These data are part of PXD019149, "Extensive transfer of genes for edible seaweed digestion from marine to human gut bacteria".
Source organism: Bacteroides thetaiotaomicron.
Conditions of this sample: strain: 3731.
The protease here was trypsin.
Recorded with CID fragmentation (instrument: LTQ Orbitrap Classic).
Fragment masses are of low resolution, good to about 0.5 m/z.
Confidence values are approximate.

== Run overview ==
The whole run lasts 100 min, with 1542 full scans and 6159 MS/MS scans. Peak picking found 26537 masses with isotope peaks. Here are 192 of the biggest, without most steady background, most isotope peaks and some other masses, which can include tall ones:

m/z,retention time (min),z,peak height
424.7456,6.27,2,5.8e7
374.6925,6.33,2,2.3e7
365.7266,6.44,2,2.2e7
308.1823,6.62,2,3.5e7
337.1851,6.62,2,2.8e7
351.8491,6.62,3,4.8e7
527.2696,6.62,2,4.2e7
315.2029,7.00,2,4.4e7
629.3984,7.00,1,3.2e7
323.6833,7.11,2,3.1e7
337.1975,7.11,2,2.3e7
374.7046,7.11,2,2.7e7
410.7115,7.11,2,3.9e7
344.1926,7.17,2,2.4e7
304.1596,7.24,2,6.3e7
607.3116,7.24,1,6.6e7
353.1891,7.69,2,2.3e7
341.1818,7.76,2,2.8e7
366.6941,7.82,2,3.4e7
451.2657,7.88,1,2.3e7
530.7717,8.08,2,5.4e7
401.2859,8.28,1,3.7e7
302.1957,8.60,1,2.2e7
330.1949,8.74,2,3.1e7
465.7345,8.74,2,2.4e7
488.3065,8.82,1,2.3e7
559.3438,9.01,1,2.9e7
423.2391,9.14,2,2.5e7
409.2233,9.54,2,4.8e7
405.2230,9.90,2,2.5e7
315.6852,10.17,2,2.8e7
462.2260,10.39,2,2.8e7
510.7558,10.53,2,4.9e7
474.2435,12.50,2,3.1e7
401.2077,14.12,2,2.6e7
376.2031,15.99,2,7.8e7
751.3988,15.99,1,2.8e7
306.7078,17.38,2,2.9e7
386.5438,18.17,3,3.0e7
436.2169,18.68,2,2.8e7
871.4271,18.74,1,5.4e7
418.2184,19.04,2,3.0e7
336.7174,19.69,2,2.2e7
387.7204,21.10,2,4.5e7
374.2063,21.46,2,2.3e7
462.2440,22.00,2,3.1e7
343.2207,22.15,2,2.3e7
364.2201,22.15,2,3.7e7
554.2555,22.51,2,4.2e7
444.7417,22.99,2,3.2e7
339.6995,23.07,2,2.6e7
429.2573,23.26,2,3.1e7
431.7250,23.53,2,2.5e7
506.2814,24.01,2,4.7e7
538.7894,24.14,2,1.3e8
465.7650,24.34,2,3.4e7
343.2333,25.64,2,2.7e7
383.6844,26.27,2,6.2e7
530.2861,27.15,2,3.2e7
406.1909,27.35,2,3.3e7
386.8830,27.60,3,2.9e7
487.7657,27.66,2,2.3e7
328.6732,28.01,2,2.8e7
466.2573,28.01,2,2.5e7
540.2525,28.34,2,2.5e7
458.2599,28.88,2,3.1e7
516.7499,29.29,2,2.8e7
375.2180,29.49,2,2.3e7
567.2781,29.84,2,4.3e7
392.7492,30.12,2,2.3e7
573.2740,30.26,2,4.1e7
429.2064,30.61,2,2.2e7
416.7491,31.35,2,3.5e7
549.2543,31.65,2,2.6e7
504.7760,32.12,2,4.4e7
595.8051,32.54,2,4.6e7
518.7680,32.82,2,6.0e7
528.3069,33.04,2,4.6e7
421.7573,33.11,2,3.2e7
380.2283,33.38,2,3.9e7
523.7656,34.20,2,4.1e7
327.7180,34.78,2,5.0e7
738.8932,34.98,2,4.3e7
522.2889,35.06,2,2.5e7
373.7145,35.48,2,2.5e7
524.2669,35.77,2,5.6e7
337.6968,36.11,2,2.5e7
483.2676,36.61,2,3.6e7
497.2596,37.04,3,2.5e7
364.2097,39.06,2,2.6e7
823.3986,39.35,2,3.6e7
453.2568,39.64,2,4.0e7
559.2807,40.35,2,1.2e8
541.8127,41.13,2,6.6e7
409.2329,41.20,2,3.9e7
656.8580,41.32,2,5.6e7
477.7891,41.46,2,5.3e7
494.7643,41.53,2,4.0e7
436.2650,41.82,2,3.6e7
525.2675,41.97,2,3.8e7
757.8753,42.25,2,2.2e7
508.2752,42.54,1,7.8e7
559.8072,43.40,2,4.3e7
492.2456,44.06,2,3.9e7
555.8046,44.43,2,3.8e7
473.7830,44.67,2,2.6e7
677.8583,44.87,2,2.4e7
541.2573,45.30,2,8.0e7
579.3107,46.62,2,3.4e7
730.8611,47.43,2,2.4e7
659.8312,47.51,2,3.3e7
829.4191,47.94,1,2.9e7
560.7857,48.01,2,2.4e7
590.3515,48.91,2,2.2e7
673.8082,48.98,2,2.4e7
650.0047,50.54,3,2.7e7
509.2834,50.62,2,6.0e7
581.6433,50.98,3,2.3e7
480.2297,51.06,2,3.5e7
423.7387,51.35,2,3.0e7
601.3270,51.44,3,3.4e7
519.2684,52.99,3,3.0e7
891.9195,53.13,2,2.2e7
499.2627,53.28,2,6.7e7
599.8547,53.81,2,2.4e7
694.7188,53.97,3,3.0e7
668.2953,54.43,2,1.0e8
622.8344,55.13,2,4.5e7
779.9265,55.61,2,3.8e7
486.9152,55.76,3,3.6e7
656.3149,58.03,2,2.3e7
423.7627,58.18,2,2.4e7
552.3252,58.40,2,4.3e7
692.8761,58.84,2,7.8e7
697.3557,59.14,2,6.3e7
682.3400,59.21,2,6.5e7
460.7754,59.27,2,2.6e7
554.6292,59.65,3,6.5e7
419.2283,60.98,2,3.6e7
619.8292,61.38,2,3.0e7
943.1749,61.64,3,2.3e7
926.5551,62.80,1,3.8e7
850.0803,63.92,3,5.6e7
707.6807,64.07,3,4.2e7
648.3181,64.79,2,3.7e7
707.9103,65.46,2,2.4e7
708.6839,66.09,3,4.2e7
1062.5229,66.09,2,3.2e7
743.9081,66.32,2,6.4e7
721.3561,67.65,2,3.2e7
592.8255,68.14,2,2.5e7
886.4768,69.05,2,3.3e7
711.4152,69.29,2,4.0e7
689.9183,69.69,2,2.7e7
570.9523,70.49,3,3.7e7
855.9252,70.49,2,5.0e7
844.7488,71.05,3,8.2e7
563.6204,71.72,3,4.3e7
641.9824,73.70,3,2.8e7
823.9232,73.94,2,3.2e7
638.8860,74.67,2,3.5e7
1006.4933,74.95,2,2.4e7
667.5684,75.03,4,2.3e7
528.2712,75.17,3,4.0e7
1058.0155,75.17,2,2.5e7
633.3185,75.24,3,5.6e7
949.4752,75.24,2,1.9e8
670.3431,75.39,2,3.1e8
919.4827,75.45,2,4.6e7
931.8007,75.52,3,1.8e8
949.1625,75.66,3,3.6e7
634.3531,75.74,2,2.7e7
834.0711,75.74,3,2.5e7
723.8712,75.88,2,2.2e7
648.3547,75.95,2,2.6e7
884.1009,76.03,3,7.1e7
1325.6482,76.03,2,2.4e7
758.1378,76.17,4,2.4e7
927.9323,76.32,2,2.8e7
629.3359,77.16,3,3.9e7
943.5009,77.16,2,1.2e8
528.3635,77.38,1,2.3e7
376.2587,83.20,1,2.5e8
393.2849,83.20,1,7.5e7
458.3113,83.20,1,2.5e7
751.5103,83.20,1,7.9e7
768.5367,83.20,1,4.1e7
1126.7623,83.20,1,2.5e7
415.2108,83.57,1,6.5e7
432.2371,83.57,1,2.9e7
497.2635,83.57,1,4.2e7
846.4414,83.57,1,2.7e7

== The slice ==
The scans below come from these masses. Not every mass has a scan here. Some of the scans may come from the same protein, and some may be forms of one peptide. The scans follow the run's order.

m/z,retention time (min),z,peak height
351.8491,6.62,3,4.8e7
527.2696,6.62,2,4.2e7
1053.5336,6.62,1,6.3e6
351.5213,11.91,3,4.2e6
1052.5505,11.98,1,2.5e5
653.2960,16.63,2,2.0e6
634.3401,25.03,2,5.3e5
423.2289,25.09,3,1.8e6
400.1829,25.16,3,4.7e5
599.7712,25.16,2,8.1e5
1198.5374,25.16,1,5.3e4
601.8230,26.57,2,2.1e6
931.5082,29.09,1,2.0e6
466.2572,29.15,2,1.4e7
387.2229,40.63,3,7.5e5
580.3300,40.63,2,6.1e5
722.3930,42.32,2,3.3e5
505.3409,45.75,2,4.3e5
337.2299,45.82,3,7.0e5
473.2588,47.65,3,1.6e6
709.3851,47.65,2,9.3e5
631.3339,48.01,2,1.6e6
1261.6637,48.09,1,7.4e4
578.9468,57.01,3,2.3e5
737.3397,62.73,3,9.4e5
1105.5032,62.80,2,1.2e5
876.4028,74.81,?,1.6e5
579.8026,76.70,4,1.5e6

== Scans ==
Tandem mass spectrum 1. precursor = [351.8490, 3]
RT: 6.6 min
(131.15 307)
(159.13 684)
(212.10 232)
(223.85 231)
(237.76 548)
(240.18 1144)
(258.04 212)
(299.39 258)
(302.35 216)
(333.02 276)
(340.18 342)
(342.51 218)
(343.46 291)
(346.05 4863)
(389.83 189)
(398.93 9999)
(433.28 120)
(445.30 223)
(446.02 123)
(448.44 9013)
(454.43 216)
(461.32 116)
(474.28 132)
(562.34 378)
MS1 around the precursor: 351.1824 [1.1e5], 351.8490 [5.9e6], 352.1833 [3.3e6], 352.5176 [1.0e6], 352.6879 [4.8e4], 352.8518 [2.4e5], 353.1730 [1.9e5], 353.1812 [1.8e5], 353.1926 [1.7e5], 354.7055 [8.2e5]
Best candidate: GTVPHEQSAK [very high, 99%]
Interpreted peaks: {"y4": 433.28, "y5 +E": 562.34, "y7++ +PH": 398.93, "y8++ +V": 448.44, "b2 +GT": 159.13, "b3 +V": 258.04, "b9++": 454.43, "b3-H2O": 240.18, "a2": 131.15, "precursor-H2O+++": 346.05}

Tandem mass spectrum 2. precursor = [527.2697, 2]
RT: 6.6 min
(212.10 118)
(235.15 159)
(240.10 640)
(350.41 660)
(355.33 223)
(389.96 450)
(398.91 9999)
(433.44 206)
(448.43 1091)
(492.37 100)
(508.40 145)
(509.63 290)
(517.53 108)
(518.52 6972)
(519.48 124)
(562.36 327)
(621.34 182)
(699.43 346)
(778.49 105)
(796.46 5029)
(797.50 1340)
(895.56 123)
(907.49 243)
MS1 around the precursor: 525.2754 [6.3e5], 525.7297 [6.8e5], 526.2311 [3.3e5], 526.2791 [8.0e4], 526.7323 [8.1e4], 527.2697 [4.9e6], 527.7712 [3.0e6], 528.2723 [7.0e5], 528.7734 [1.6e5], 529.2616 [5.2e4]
Same neutral mass as scan 1, in a different charge state and at about the same time. The peaks in common include scan 1's y4, y5, y7++ and y8++.
Best candidate: GTVPHEQSAK [very high, 99%]
Interpreted peaks: {"y4": 433.44, "y5 +E": 562.36, "y6 +H": 699.43, "y6++": 350.41, "y7 +P": 796.46, "y7++": 398.91, "y8++ +V": 448.43, "b4": 355.33, "b5 +H": 492.37, "b6 +E": 621.34, "b9 +QSA": 907.49, "y7-H2O": 778.49, "y7-H2O++": 389.96, "b3-H2O": 240.10, "precursor-H2O++": 518.52, "y7 13C": 797.50}

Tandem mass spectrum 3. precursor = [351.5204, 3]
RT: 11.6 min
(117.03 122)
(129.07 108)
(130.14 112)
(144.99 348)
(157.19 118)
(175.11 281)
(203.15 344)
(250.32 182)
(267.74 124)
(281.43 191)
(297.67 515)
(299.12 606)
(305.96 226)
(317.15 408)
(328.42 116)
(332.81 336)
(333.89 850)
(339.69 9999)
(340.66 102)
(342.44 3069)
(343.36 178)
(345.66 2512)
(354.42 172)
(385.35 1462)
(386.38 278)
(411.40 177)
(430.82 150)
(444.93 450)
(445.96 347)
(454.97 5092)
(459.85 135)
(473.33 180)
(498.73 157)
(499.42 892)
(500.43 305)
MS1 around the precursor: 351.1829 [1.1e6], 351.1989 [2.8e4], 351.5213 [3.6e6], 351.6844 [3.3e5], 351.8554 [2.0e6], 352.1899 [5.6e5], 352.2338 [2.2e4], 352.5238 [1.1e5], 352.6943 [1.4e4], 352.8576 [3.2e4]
Best candidate: GSSNPHNLVK [very high, 99%]
Interpreted peaks: {"y5++": 305.96, "y8++ +SNP": 454.97, "b2 +GS": 144.99}

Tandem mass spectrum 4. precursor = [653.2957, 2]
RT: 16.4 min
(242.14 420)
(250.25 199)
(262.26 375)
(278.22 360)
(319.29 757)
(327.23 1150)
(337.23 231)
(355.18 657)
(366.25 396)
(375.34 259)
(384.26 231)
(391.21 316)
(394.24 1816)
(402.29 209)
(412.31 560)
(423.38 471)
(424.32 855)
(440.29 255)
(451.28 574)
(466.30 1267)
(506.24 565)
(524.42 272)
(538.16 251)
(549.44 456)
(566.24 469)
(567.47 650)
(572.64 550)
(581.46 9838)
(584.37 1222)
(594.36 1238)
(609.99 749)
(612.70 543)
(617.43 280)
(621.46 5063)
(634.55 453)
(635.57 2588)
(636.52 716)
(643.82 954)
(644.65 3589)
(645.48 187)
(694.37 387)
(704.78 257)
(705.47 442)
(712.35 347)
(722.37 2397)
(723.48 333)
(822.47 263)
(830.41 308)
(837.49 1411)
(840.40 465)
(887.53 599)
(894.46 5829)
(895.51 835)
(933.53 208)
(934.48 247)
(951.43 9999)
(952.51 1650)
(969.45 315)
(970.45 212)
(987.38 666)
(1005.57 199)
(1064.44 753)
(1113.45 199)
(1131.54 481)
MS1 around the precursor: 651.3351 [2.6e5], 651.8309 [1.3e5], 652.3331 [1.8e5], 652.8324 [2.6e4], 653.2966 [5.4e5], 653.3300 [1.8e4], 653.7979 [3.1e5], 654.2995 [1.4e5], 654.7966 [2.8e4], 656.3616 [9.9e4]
Best candidate: SGPLGGDQQM[+15.9949]GSR [very high, 99%]
Interpreted peaks: {"y2 +SR": 262.26, "y3 +G": 319.29, "y4 +M[+15.9949]": 466.30, "y5 +Q": 594.36, "y6 +Q": 722.37, "y7 +D": 837.49, "y8 +G": 894.46, "y9 +G": 951.43, "y11++ +PL": 581.46, "y12++ +G": 609.99, "b3 +SGP": 242.14, "b4 +L": 355.18, "b5 +G": 412.31, "b7 +GD": 584.37, "b8 +Q": 712.35, "b9 +Q": 840.40, "b10 +M[+15.9949]": 987.38, "b12 +GS": 1131.54, "y6-NH3": 705.47, "y9-H2O": 933.53, "y9-NH3": 934.48, "b4-H2O": 337.23, "b5-H2O": 394.24, "b6-H2O": 451.28, "b7-H2O": 566.24, "b8-H2O": 694.37, "b9-H2O": 822.47, "b10-H2O": 969.45, "b12-H2O": 1113.45, "a4": 327.23, "a5": 384.26, "precursor-H2O++": 644.65, "y6 13C": 723.48, "y8 13C": 895.51, "y9 13C": 952.51}

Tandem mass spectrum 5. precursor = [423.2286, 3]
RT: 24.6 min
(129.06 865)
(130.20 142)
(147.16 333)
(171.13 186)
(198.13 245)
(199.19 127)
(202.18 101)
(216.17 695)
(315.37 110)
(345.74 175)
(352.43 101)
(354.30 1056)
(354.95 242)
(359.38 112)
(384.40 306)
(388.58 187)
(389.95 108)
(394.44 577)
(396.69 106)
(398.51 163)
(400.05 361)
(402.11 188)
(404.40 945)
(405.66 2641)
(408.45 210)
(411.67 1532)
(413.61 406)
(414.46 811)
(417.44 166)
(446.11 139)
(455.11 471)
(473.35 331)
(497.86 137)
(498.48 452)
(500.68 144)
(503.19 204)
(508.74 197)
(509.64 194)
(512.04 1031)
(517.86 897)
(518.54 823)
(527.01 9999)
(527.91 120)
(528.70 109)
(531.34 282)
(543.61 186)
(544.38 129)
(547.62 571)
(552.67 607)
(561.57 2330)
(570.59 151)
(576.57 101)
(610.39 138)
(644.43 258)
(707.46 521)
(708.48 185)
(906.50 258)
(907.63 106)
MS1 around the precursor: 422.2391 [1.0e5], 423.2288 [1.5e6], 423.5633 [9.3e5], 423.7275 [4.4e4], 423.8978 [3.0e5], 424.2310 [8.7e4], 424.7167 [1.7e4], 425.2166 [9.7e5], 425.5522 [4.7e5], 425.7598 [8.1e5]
Best candidate: SKGSSNPHNLVK [very high, 99%]
Interpreted peaks: {"y1 +K": 147.16, "y4 +NLV": 473.35, "y6 +PH": 707.46, "y6++": 354.30, "y7++ +N": 411.67, "y9++ +SS": 498.48, "y10++ +G": 527.01, "b2 +SK": 216.17, "b10++": 512.04, "b11++ +V": 561.57, "y1-H2O": 129.06, "y10-H2O++": 517.86, "y10-NH3++": 518.54, "b2-H2O": 198.13, "y6 13C": 708.48}

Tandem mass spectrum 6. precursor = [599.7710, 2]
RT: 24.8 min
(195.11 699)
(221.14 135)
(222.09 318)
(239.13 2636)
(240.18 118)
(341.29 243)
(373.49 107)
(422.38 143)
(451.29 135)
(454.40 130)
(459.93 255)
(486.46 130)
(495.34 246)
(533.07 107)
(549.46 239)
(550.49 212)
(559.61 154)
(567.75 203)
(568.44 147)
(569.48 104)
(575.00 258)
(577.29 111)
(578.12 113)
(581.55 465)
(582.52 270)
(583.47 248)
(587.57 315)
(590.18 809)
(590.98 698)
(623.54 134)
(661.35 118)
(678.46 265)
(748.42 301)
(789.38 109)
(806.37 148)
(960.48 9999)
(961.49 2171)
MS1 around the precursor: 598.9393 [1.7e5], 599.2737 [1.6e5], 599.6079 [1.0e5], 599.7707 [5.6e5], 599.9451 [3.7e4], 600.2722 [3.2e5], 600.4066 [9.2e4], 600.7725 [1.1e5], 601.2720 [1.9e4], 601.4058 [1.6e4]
Best candidate: THPDYSSYTK [high, 90%]
Interpreted peaks: {"y6": 748.42, "y8 +PD": 960.48, "y9++ +H": 549.46, "b2 +TH": 239.13, "b2-NH3": 222.09, "y8 13C": 961.49}

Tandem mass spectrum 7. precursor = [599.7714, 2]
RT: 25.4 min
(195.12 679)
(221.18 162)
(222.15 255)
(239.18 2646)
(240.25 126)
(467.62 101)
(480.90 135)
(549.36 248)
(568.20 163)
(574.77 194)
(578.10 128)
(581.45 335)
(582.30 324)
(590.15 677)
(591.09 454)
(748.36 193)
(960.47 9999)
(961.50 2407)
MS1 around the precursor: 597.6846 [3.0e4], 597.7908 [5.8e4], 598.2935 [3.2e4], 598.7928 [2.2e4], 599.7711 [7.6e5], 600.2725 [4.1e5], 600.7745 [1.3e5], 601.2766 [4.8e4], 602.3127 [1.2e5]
Same precursor as scan 6. Recurring here: scan 6's b2, y8 and y9++.
Best candidate: THPDYSSYTK [high, 90%]
Interpreted peaks: {"y8": 960.47, "y9++ +H": 549.36, "b2 +TH": 239.18, "b2-H2O": 221.18, "b2-NH3": 222.15, "y8 13C": 961.50}

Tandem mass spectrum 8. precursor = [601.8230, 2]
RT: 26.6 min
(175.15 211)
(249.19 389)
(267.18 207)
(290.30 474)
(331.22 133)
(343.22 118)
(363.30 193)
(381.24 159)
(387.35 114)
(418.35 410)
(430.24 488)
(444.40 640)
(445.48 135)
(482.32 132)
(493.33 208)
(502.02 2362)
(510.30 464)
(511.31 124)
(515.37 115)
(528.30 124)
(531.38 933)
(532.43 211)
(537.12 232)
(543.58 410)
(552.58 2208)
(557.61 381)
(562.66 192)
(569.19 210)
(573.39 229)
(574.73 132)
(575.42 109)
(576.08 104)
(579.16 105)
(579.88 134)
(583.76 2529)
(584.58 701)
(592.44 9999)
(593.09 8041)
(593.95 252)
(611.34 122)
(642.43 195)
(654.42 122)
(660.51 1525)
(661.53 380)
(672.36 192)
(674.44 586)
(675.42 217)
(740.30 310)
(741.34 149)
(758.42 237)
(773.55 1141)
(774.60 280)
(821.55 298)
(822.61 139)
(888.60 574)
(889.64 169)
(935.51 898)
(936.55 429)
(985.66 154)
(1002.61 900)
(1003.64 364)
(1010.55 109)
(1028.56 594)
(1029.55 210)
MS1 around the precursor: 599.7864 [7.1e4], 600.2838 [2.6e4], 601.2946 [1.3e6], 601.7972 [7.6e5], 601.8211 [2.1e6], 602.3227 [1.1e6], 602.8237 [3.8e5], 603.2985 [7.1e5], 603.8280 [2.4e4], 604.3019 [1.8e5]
Best candidate: VTNDIELKDR [very high, 99%]
Interpreted peaks: {"y1 +R": 175.15, "y2 +D": 290.30, "y3 +K": 418.35, "y4 +L": 531.38, "y5 +E": 660.51, "y6 +I": 773.55, "y7 +D": 888.60, "y8 +N": 1002.61, "y8++": 502.02, "y9++ +T": 552.58, "b4": 430.24, "b9": 1028.56, "precursor-H2O++": 592.44, "y4 13C": 532.43, "y5 13C": 661.53, "y6 13C": 774.60, "y7 13C": 889.64, "y8 13C": 1003.64, "b9 13C": 1029.55}

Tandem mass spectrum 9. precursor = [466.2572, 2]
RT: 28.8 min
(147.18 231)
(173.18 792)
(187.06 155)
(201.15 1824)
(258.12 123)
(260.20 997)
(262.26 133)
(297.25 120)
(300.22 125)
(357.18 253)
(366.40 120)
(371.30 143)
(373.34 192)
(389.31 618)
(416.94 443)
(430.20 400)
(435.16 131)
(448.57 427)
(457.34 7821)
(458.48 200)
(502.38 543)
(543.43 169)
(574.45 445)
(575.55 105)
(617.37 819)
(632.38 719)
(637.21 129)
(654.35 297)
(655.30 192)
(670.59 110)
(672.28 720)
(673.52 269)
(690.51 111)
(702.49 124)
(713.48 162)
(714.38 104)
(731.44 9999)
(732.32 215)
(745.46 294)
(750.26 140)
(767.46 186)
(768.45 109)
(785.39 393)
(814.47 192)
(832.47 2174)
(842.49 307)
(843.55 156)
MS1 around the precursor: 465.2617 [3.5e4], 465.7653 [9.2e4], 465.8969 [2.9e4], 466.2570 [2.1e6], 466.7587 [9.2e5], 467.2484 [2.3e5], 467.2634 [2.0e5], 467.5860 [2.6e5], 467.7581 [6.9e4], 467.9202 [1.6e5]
Relative to scan 8, the neutral mass is about 271.13 Da lighter. The peaks in common include scan 8's b4. Moved by the same mass: scan 8's y3 to 147.18 (y1 here), y4 to 260.20 (y2 here), y5 to 389.31 (y3 here), y6 to 502.38 (y4 here), y7 to 617.37 (y5 here).
Best candidate: VTNDIELK [very high, 99%]
Interpreted peaks: {"y1 +K": 147.18, "y2 +L": 260.20, "y3 +E": 389.31, "y4 +I": 502.38, "y5 +D": 617.37, "y6 +N": 731.44, "y7 +T": 832.47, "y7++": 416.94, "b2 +VT": 201.15, "b4 +ND": 430.20, "b6 +IE": 672.28, "b7 +L": 785.39, "y6-H2O++": 357.18, "b6-H2O": 654.35, "a2": 173.18, "precursor-H2O++": 457.34, "y6 13C": 732.32}

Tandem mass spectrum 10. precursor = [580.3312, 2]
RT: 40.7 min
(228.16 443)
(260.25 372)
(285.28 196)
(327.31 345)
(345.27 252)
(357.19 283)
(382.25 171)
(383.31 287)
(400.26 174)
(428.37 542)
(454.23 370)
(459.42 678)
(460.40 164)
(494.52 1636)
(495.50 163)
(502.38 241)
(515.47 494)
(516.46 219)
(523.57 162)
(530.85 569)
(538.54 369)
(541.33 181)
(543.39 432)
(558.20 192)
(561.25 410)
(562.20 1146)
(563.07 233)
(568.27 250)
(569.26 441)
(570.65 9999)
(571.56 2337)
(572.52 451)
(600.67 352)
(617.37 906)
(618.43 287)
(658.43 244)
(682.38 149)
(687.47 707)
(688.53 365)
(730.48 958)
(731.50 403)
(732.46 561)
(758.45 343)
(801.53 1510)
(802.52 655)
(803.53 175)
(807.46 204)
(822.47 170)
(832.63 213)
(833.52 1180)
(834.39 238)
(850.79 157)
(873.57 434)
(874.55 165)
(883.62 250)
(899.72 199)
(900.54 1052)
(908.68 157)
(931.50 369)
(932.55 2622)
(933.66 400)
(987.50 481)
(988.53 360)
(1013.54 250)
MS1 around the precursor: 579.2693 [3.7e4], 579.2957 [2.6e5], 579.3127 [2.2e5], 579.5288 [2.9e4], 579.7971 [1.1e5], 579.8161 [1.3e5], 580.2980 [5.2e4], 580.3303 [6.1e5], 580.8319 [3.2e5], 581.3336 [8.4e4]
Compared with scan 9, this peptide measures about 228.15 Da heavier. Shared peaks include scan 9's y2, y4 and y5. Moved by the same mass, divided by the ion's charge: that scan's b4 to 658.43 (b6 here), b6 to 900.54 (b8 here), b7 to 1013.54 (b9 here), y7++ to 530.85 (y9++ here).
Best candidate: VKVTN[+0.9840]DIELK [very high, 99%]
Interpreted peaks: {"y2 +LK": 260.25, "y4 +IE": 502.38, "y5 +D": 617.37, "y6 +N[+0.9840]": 732.46, "y7 +T": 833.52, "y8 +V": 932.55, "y9++ +K": 530.85, "b2 +VK": 228.16, "b3 +V": 327.31, "b4 +T": 428.37, "b5 +N[+0.9840]": 543.39, "b6 +D": 658.43, "b8 +IE": 900.54, "b9 +L": 1013.54, "y5 13C": 618.43, "y7 13C": 834.39, "y8 13C": 933.66}

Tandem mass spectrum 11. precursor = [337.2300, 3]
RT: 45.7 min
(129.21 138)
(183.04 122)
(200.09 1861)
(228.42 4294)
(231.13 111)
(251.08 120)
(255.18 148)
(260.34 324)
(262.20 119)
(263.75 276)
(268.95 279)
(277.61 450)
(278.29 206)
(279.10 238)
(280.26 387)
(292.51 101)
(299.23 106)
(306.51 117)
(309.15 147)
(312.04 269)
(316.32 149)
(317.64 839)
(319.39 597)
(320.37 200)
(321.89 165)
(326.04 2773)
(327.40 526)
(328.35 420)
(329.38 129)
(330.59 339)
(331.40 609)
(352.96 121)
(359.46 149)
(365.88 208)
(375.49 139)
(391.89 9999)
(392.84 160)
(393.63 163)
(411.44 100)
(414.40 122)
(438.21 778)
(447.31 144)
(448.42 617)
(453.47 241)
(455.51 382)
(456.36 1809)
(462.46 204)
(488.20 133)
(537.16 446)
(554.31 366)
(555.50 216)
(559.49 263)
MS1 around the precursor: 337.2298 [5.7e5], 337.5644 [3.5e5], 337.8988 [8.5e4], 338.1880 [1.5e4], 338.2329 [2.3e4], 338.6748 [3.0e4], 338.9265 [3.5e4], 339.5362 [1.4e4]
Best candidate: NLVKVPVLK [very high, 99%]
Interpreted peaks: {"y2 +LK": 260.34, "y4 +PV": 456.36, "y7++ +VKV": 391.89, "y8++ +L": 448.42, "b3 +NLV": 327.40, "b4 +K": 455.51, "b6++ +VP": 326.04, "b6-H2O++": 317.64, "a2": 200.09, "b4++ or b2": 228.42}

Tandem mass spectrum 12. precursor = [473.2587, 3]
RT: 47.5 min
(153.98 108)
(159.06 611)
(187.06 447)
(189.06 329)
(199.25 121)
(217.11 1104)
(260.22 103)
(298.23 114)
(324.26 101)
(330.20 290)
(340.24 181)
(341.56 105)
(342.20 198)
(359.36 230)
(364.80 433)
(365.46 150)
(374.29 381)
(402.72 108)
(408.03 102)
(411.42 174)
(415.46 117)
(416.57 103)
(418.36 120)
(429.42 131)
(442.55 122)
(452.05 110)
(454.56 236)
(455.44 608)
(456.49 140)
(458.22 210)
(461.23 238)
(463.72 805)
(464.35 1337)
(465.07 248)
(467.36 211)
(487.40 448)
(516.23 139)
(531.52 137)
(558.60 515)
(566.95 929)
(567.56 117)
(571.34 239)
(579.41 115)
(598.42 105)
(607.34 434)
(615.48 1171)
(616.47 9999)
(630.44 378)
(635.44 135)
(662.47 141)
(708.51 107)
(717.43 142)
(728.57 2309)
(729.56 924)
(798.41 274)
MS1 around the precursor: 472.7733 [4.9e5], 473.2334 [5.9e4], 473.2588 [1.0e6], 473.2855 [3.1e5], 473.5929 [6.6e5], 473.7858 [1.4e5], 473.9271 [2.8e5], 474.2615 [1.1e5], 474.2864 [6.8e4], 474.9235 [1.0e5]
Best candidate: SVVTEAVESVNKR [high, 90%]
Interpreted peaks: {"y10++": 566.95, "y11++ +V": 616.47, "b2 +SV": 187.06, "y11-H2O++": 607.34, "a2": 159.06, "precursor-H2O+++": 467.36}

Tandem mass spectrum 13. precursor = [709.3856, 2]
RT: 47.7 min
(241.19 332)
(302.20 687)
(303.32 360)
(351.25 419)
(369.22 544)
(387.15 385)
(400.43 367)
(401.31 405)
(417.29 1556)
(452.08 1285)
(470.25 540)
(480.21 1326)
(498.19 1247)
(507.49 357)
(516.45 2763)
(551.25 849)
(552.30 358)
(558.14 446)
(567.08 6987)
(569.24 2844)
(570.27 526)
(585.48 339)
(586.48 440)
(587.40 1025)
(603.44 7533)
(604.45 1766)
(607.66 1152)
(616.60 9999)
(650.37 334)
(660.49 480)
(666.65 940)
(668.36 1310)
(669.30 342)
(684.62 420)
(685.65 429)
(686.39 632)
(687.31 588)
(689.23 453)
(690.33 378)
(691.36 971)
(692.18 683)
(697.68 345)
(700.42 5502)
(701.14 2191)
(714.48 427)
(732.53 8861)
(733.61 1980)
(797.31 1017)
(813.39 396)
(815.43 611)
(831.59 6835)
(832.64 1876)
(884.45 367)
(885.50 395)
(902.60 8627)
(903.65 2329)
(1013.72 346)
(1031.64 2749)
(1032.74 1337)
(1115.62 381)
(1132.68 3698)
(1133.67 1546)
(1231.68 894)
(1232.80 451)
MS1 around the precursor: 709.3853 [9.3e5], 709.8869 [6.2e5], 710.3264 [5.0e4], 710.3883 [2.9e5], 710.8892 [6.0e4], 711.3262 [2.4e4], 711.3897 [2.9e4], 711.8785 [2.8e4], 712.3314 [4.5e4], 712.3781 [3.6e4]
Best candidate: SVVTEAVESVNKR [very high, 99%]
Interpreted peaks: {"y2 +KR": 303.32, "y3 +N": 417.29, "y5 +SV": 603.44, "y6 +E": 732.53, "y7 +V": 831.59, "y8 +A": 902.60, "y8++": 452.08, "y9 +E": 1031.64, "y10 +T": 1132.68, "y10++": 567.08, "y11 +V": 1231.68, "y11++": 616.60, "b6": 587.40, "b7 +V": 686.39, "b8 +E": 815.43, "y5-H2O": 585.48, "y5-NH3": 586.48, "y6-H2O": 714.48, "y9-H2O": 1013.72, "y11-H2O++": 607.66, "b4-H2O": 369.22, "b7-H2O": 668.36, "y4 or b5": 516.45, "precursor-H2O++": 700.42, "y5 13C": 604.45, "b7-H2O 13C": 669.30, "y6 13C": 733.61, "y7 13C": 832.64, "y8 13C": 903.65, "y9 13C": 1032.74, "y10 13C": 1133.67, "y11 13C": 1232.80}

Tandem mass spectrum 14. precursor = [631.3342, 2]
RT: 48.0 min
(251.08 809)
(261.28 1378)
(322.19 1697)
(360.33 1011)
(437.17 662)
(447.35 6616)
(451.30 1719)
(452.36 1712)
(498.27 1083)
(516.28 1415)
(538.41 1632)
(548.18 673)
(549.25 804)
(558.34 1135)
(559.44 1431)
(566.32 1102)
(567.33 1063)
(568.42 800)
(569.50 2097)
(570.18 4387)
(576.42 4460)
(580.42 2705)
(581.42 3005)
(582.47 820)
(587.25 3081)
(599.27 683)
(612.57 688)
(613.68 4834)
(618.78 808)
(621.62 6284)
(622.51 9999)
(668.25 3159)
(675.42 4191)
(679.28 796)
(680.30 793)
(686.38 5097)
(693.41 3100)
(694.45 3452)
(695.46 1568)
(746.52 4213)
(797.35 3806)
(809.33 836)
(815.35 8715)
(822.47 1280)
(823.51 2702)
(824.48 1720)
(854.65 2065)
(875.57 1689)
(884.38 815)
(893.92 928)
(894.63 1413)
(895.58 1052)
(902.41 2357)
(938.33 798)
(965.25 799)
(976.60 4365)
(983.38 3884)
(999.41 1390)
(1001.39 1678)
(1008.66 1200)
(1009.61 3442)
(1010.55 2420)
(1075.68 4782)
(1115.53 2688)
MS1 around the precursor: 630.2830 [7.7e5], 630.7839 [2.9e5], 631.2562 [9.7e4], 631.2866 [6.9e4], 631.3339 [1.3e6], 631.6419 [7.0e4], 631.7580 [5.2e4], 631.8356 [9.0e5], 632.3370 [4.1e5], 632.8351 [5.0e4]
Compared with scan 13, the neutral mass is about 156.10 Da lighter. Recurring here: scan 13's b6, b7 and b8. Moved by the same mass: that scan's y3 to 261.28 (y2 here), y5 to 447.35 (y4 here), y6 to 576.42 (y5 here), y7 to 675.42 (y6 here), y8 to 746.52 (y7 here).
Best candidate: SVVTEAVESVNK [very high, 99%]
Interpreted peaks: {"y2 +NK": 261.28, "y3 +V": 360.33, "y4 +S": 447.35, "y5 +E": 576.42, "y6 +V": 675.42, "y7 +A": 746.52, "y8 +E": 875.57, "y9 +T": 976.60, "y10 +V": 1075.68, "y10++": 538.41, "b5": 516.28, "b6 +A": 587.25, "b7 +V": 686.38, "b8 +E": 815.35, "b9 +S": 902.41, "b10 +V": 1001.39, "b11 +N": 1115.53, "y5-H2O": 558.34, "b5-H2O": 498.27, "b9-H2O": 884.38, "precursor-H2O++": 622.51}

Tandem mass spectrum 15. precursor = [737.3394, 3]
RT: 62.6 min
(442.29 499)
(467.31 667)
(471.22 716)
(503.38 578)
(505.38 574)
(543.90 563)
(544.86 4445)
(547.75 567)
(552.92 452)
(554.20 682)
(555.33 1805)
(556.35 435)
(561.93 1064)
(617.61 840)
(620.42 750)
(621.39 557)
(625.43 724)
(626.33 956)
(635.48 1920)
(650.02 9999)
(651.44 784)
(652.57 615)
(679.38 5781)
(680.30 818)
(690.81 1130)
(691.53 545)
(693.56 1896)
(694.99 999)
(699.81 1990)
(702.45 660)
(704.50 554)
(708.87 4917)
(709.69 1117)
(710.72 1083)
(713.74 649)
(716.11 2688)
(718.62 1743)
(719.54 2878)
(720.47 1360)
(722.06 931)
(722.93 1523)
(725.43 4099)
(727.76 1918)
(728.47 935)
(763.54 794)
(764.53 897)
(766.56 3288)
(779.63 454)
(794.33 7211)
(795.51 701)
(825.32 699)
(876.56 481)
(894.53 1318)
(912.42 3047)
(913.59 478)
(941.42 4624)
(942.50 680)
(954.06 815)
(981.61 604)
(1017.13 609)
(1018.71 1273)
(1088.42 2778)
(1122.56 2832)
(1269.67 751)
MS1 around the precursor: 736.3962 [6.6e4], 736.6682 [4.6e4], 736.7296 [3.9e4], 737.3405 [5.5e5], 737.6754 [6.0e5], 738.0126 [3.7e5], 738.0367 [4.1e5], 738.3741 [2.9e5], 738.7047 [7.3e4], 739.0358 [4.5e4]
Best candidate: STADHIISSPLFM[+15.9949]DPDYER [very high, 99%]
Interpreted peaks: {"y3 +YER": 467.31, "y5 +PD": 679.38, "y6 +D": 794.33, "y7 +M[+15.9949]": 941.42, "y7++": 471.22, "y8 +F": 1088.42, "y8++": 544.86, "y10++ +PL": 650.02, "y11++ +S": 693.56, "b6": 625.43, "b8 +IS": 825.32, "b9 +S": 912.42, "b10++ +P": 505.38, "b11 +L": 1122.56, "b11++": 561.93, "b12 +F": 1269.67, "b12++": 635.48, "b13++ +M[+15.9949]": 708.87, "b14++ +D": 766.56, "b17++ +PDY": 954.06, "b18++ +E": 1018.71, "b11-H2O++": 552.92, "b12-H2O++": 626.33, "b13-H2O++": 699.81, "y5 13C": 680.30, "y6 13C": 795.51, "b9 13C": 913.59, "y7 13C": 942.50}

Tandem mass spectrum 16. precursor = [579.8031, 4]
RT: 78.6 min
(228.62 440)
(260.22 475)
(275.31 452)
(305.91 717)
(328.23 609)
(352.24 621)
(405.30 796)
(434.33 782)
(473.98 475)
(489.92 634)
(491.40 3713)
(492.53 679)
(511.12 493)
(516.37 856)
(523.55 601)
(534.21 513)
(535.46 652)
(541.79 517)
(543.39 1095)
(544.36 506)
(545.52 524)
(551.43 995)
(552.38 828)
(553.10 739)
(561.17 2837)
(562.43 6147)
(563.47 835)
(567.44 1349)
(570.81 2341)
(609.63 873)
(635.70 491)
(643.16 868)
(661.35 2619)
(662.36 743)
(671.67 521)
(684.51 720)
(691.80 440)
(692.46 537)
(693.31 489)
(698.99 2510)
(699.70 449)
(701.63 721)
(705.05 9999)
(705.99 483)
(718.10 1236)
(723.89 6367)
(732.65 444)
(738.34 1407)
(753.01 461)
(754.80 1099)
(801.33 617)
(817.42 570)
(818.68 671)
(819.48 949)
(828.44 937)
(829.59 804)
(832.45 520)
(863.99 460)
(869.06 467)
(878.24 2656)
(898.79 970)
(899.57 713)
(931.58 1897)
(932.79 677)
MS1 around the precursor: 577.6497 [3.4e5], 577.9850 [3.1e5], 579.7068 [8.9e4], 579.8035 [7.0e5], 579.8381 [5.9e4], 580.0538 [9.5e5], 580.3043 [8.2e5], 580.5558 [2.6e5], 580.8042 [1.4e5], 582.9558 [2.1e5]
Best candidate: FGGAEVFIKPASHGTGVVAGGAMR [very high, 99%]
Interpreted peaks: {"y5": 491.40, "y6 +A": 562.43, "y7 +V": 661.35, "y9 +GV": 817.42, "y15++": 684.51, "y22+++": 705.05, "y23+++ +G": 723.89, "b6": 561.17, "b17++": 828.44, "b18++ +V": 878.24, "b19+++ +A": 609.63, "b6-H2O": 543.39, "b9-H2O": 931.58, "b17-H2O++": 819.48, "y5 13C": 492.53, "y6 13C": 563.47, "y7 13C": 662.36}

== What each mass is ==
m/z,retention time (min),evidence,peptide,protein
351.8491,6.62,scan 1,GTVPHEQSAK,rpsE
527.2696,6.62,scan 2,GTVPHEQSAK,rpsE
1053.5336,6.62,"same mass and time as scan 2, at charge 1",GTVPHEQSAK,rpsE
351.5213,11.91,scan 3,GSSNPHNLVK,rpsE
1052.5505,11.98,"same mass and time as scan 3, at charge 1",GSSNPHNLVK,rpsE
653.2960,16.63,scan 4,SGPLGGDQQM[+15.9949]GSR,mgsA
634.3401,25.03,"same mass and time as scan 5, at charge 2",SKGSSNPHNLVK,rpsE
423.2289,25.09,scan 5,SKGSSNPHNLVK,rpsE
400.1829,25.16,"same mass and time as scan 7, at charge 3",THPDYSSYTK,mgsA
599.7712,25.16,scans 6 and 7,THPDYSSYTK,mgsA
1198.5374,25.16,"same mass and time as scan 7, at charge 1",THPDYSSYTK,mgsA
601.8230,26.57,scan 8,VTNDIELKDR,rpsE
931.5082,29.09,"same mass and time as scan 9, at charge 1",VTNDIELK,rpsE
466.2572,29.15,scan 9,VTNDIELK,rpsE
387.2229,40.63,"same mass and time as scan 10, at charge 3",VKVTN[+0.9840]DIELK,rpsE
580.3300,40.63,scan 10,VKVTN[+0.9840]DIELK,rpsE
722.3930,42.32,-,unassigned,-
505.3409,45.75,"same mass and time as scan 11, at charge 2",NLVKVPVLK,rpsE
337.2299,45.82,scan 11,NLVKVPVLK,rpsE
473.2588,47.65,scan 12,SVVTEAVESVNKR,mgsA
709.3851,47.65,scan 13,SVVTEAVESVNKR,mgsA
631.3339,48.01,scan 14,SVVTEAVESVNK,mgsA
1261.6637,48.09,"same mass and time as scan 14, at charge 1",SVVTEAVESVNK,mgsA
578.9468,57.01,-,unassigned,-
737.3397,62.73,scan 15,STADHIISSPLFM[+15.9949]DPDYER,mgsA
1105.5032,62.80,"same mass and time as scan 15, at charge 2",STADHIISSPLFM[+15.9949]DPDYER,mgsA
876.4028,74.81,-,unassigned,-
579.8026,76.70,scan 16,FGGAEVFIKPASHGTGVVAGGAMR,rpsE

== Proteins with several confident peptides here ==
- Scans 1, 2, 3, 5, 8, 9, 10, 11 and 16: 8 peptides of Small ribosomal subunit protein uS5 (rpsE, Q8A493). These scans cover residues 8-19, 75-117 and 132-143 of its 172 residues.
- Scans 4, 6, 7, 12, 13, 14 and 15: 5 peptides of Methylglyoxal synthase (mgsA, A0A0P0F6Y3). These scans cover residues 67-79, 123-151 and 157-169 of its 174 residues.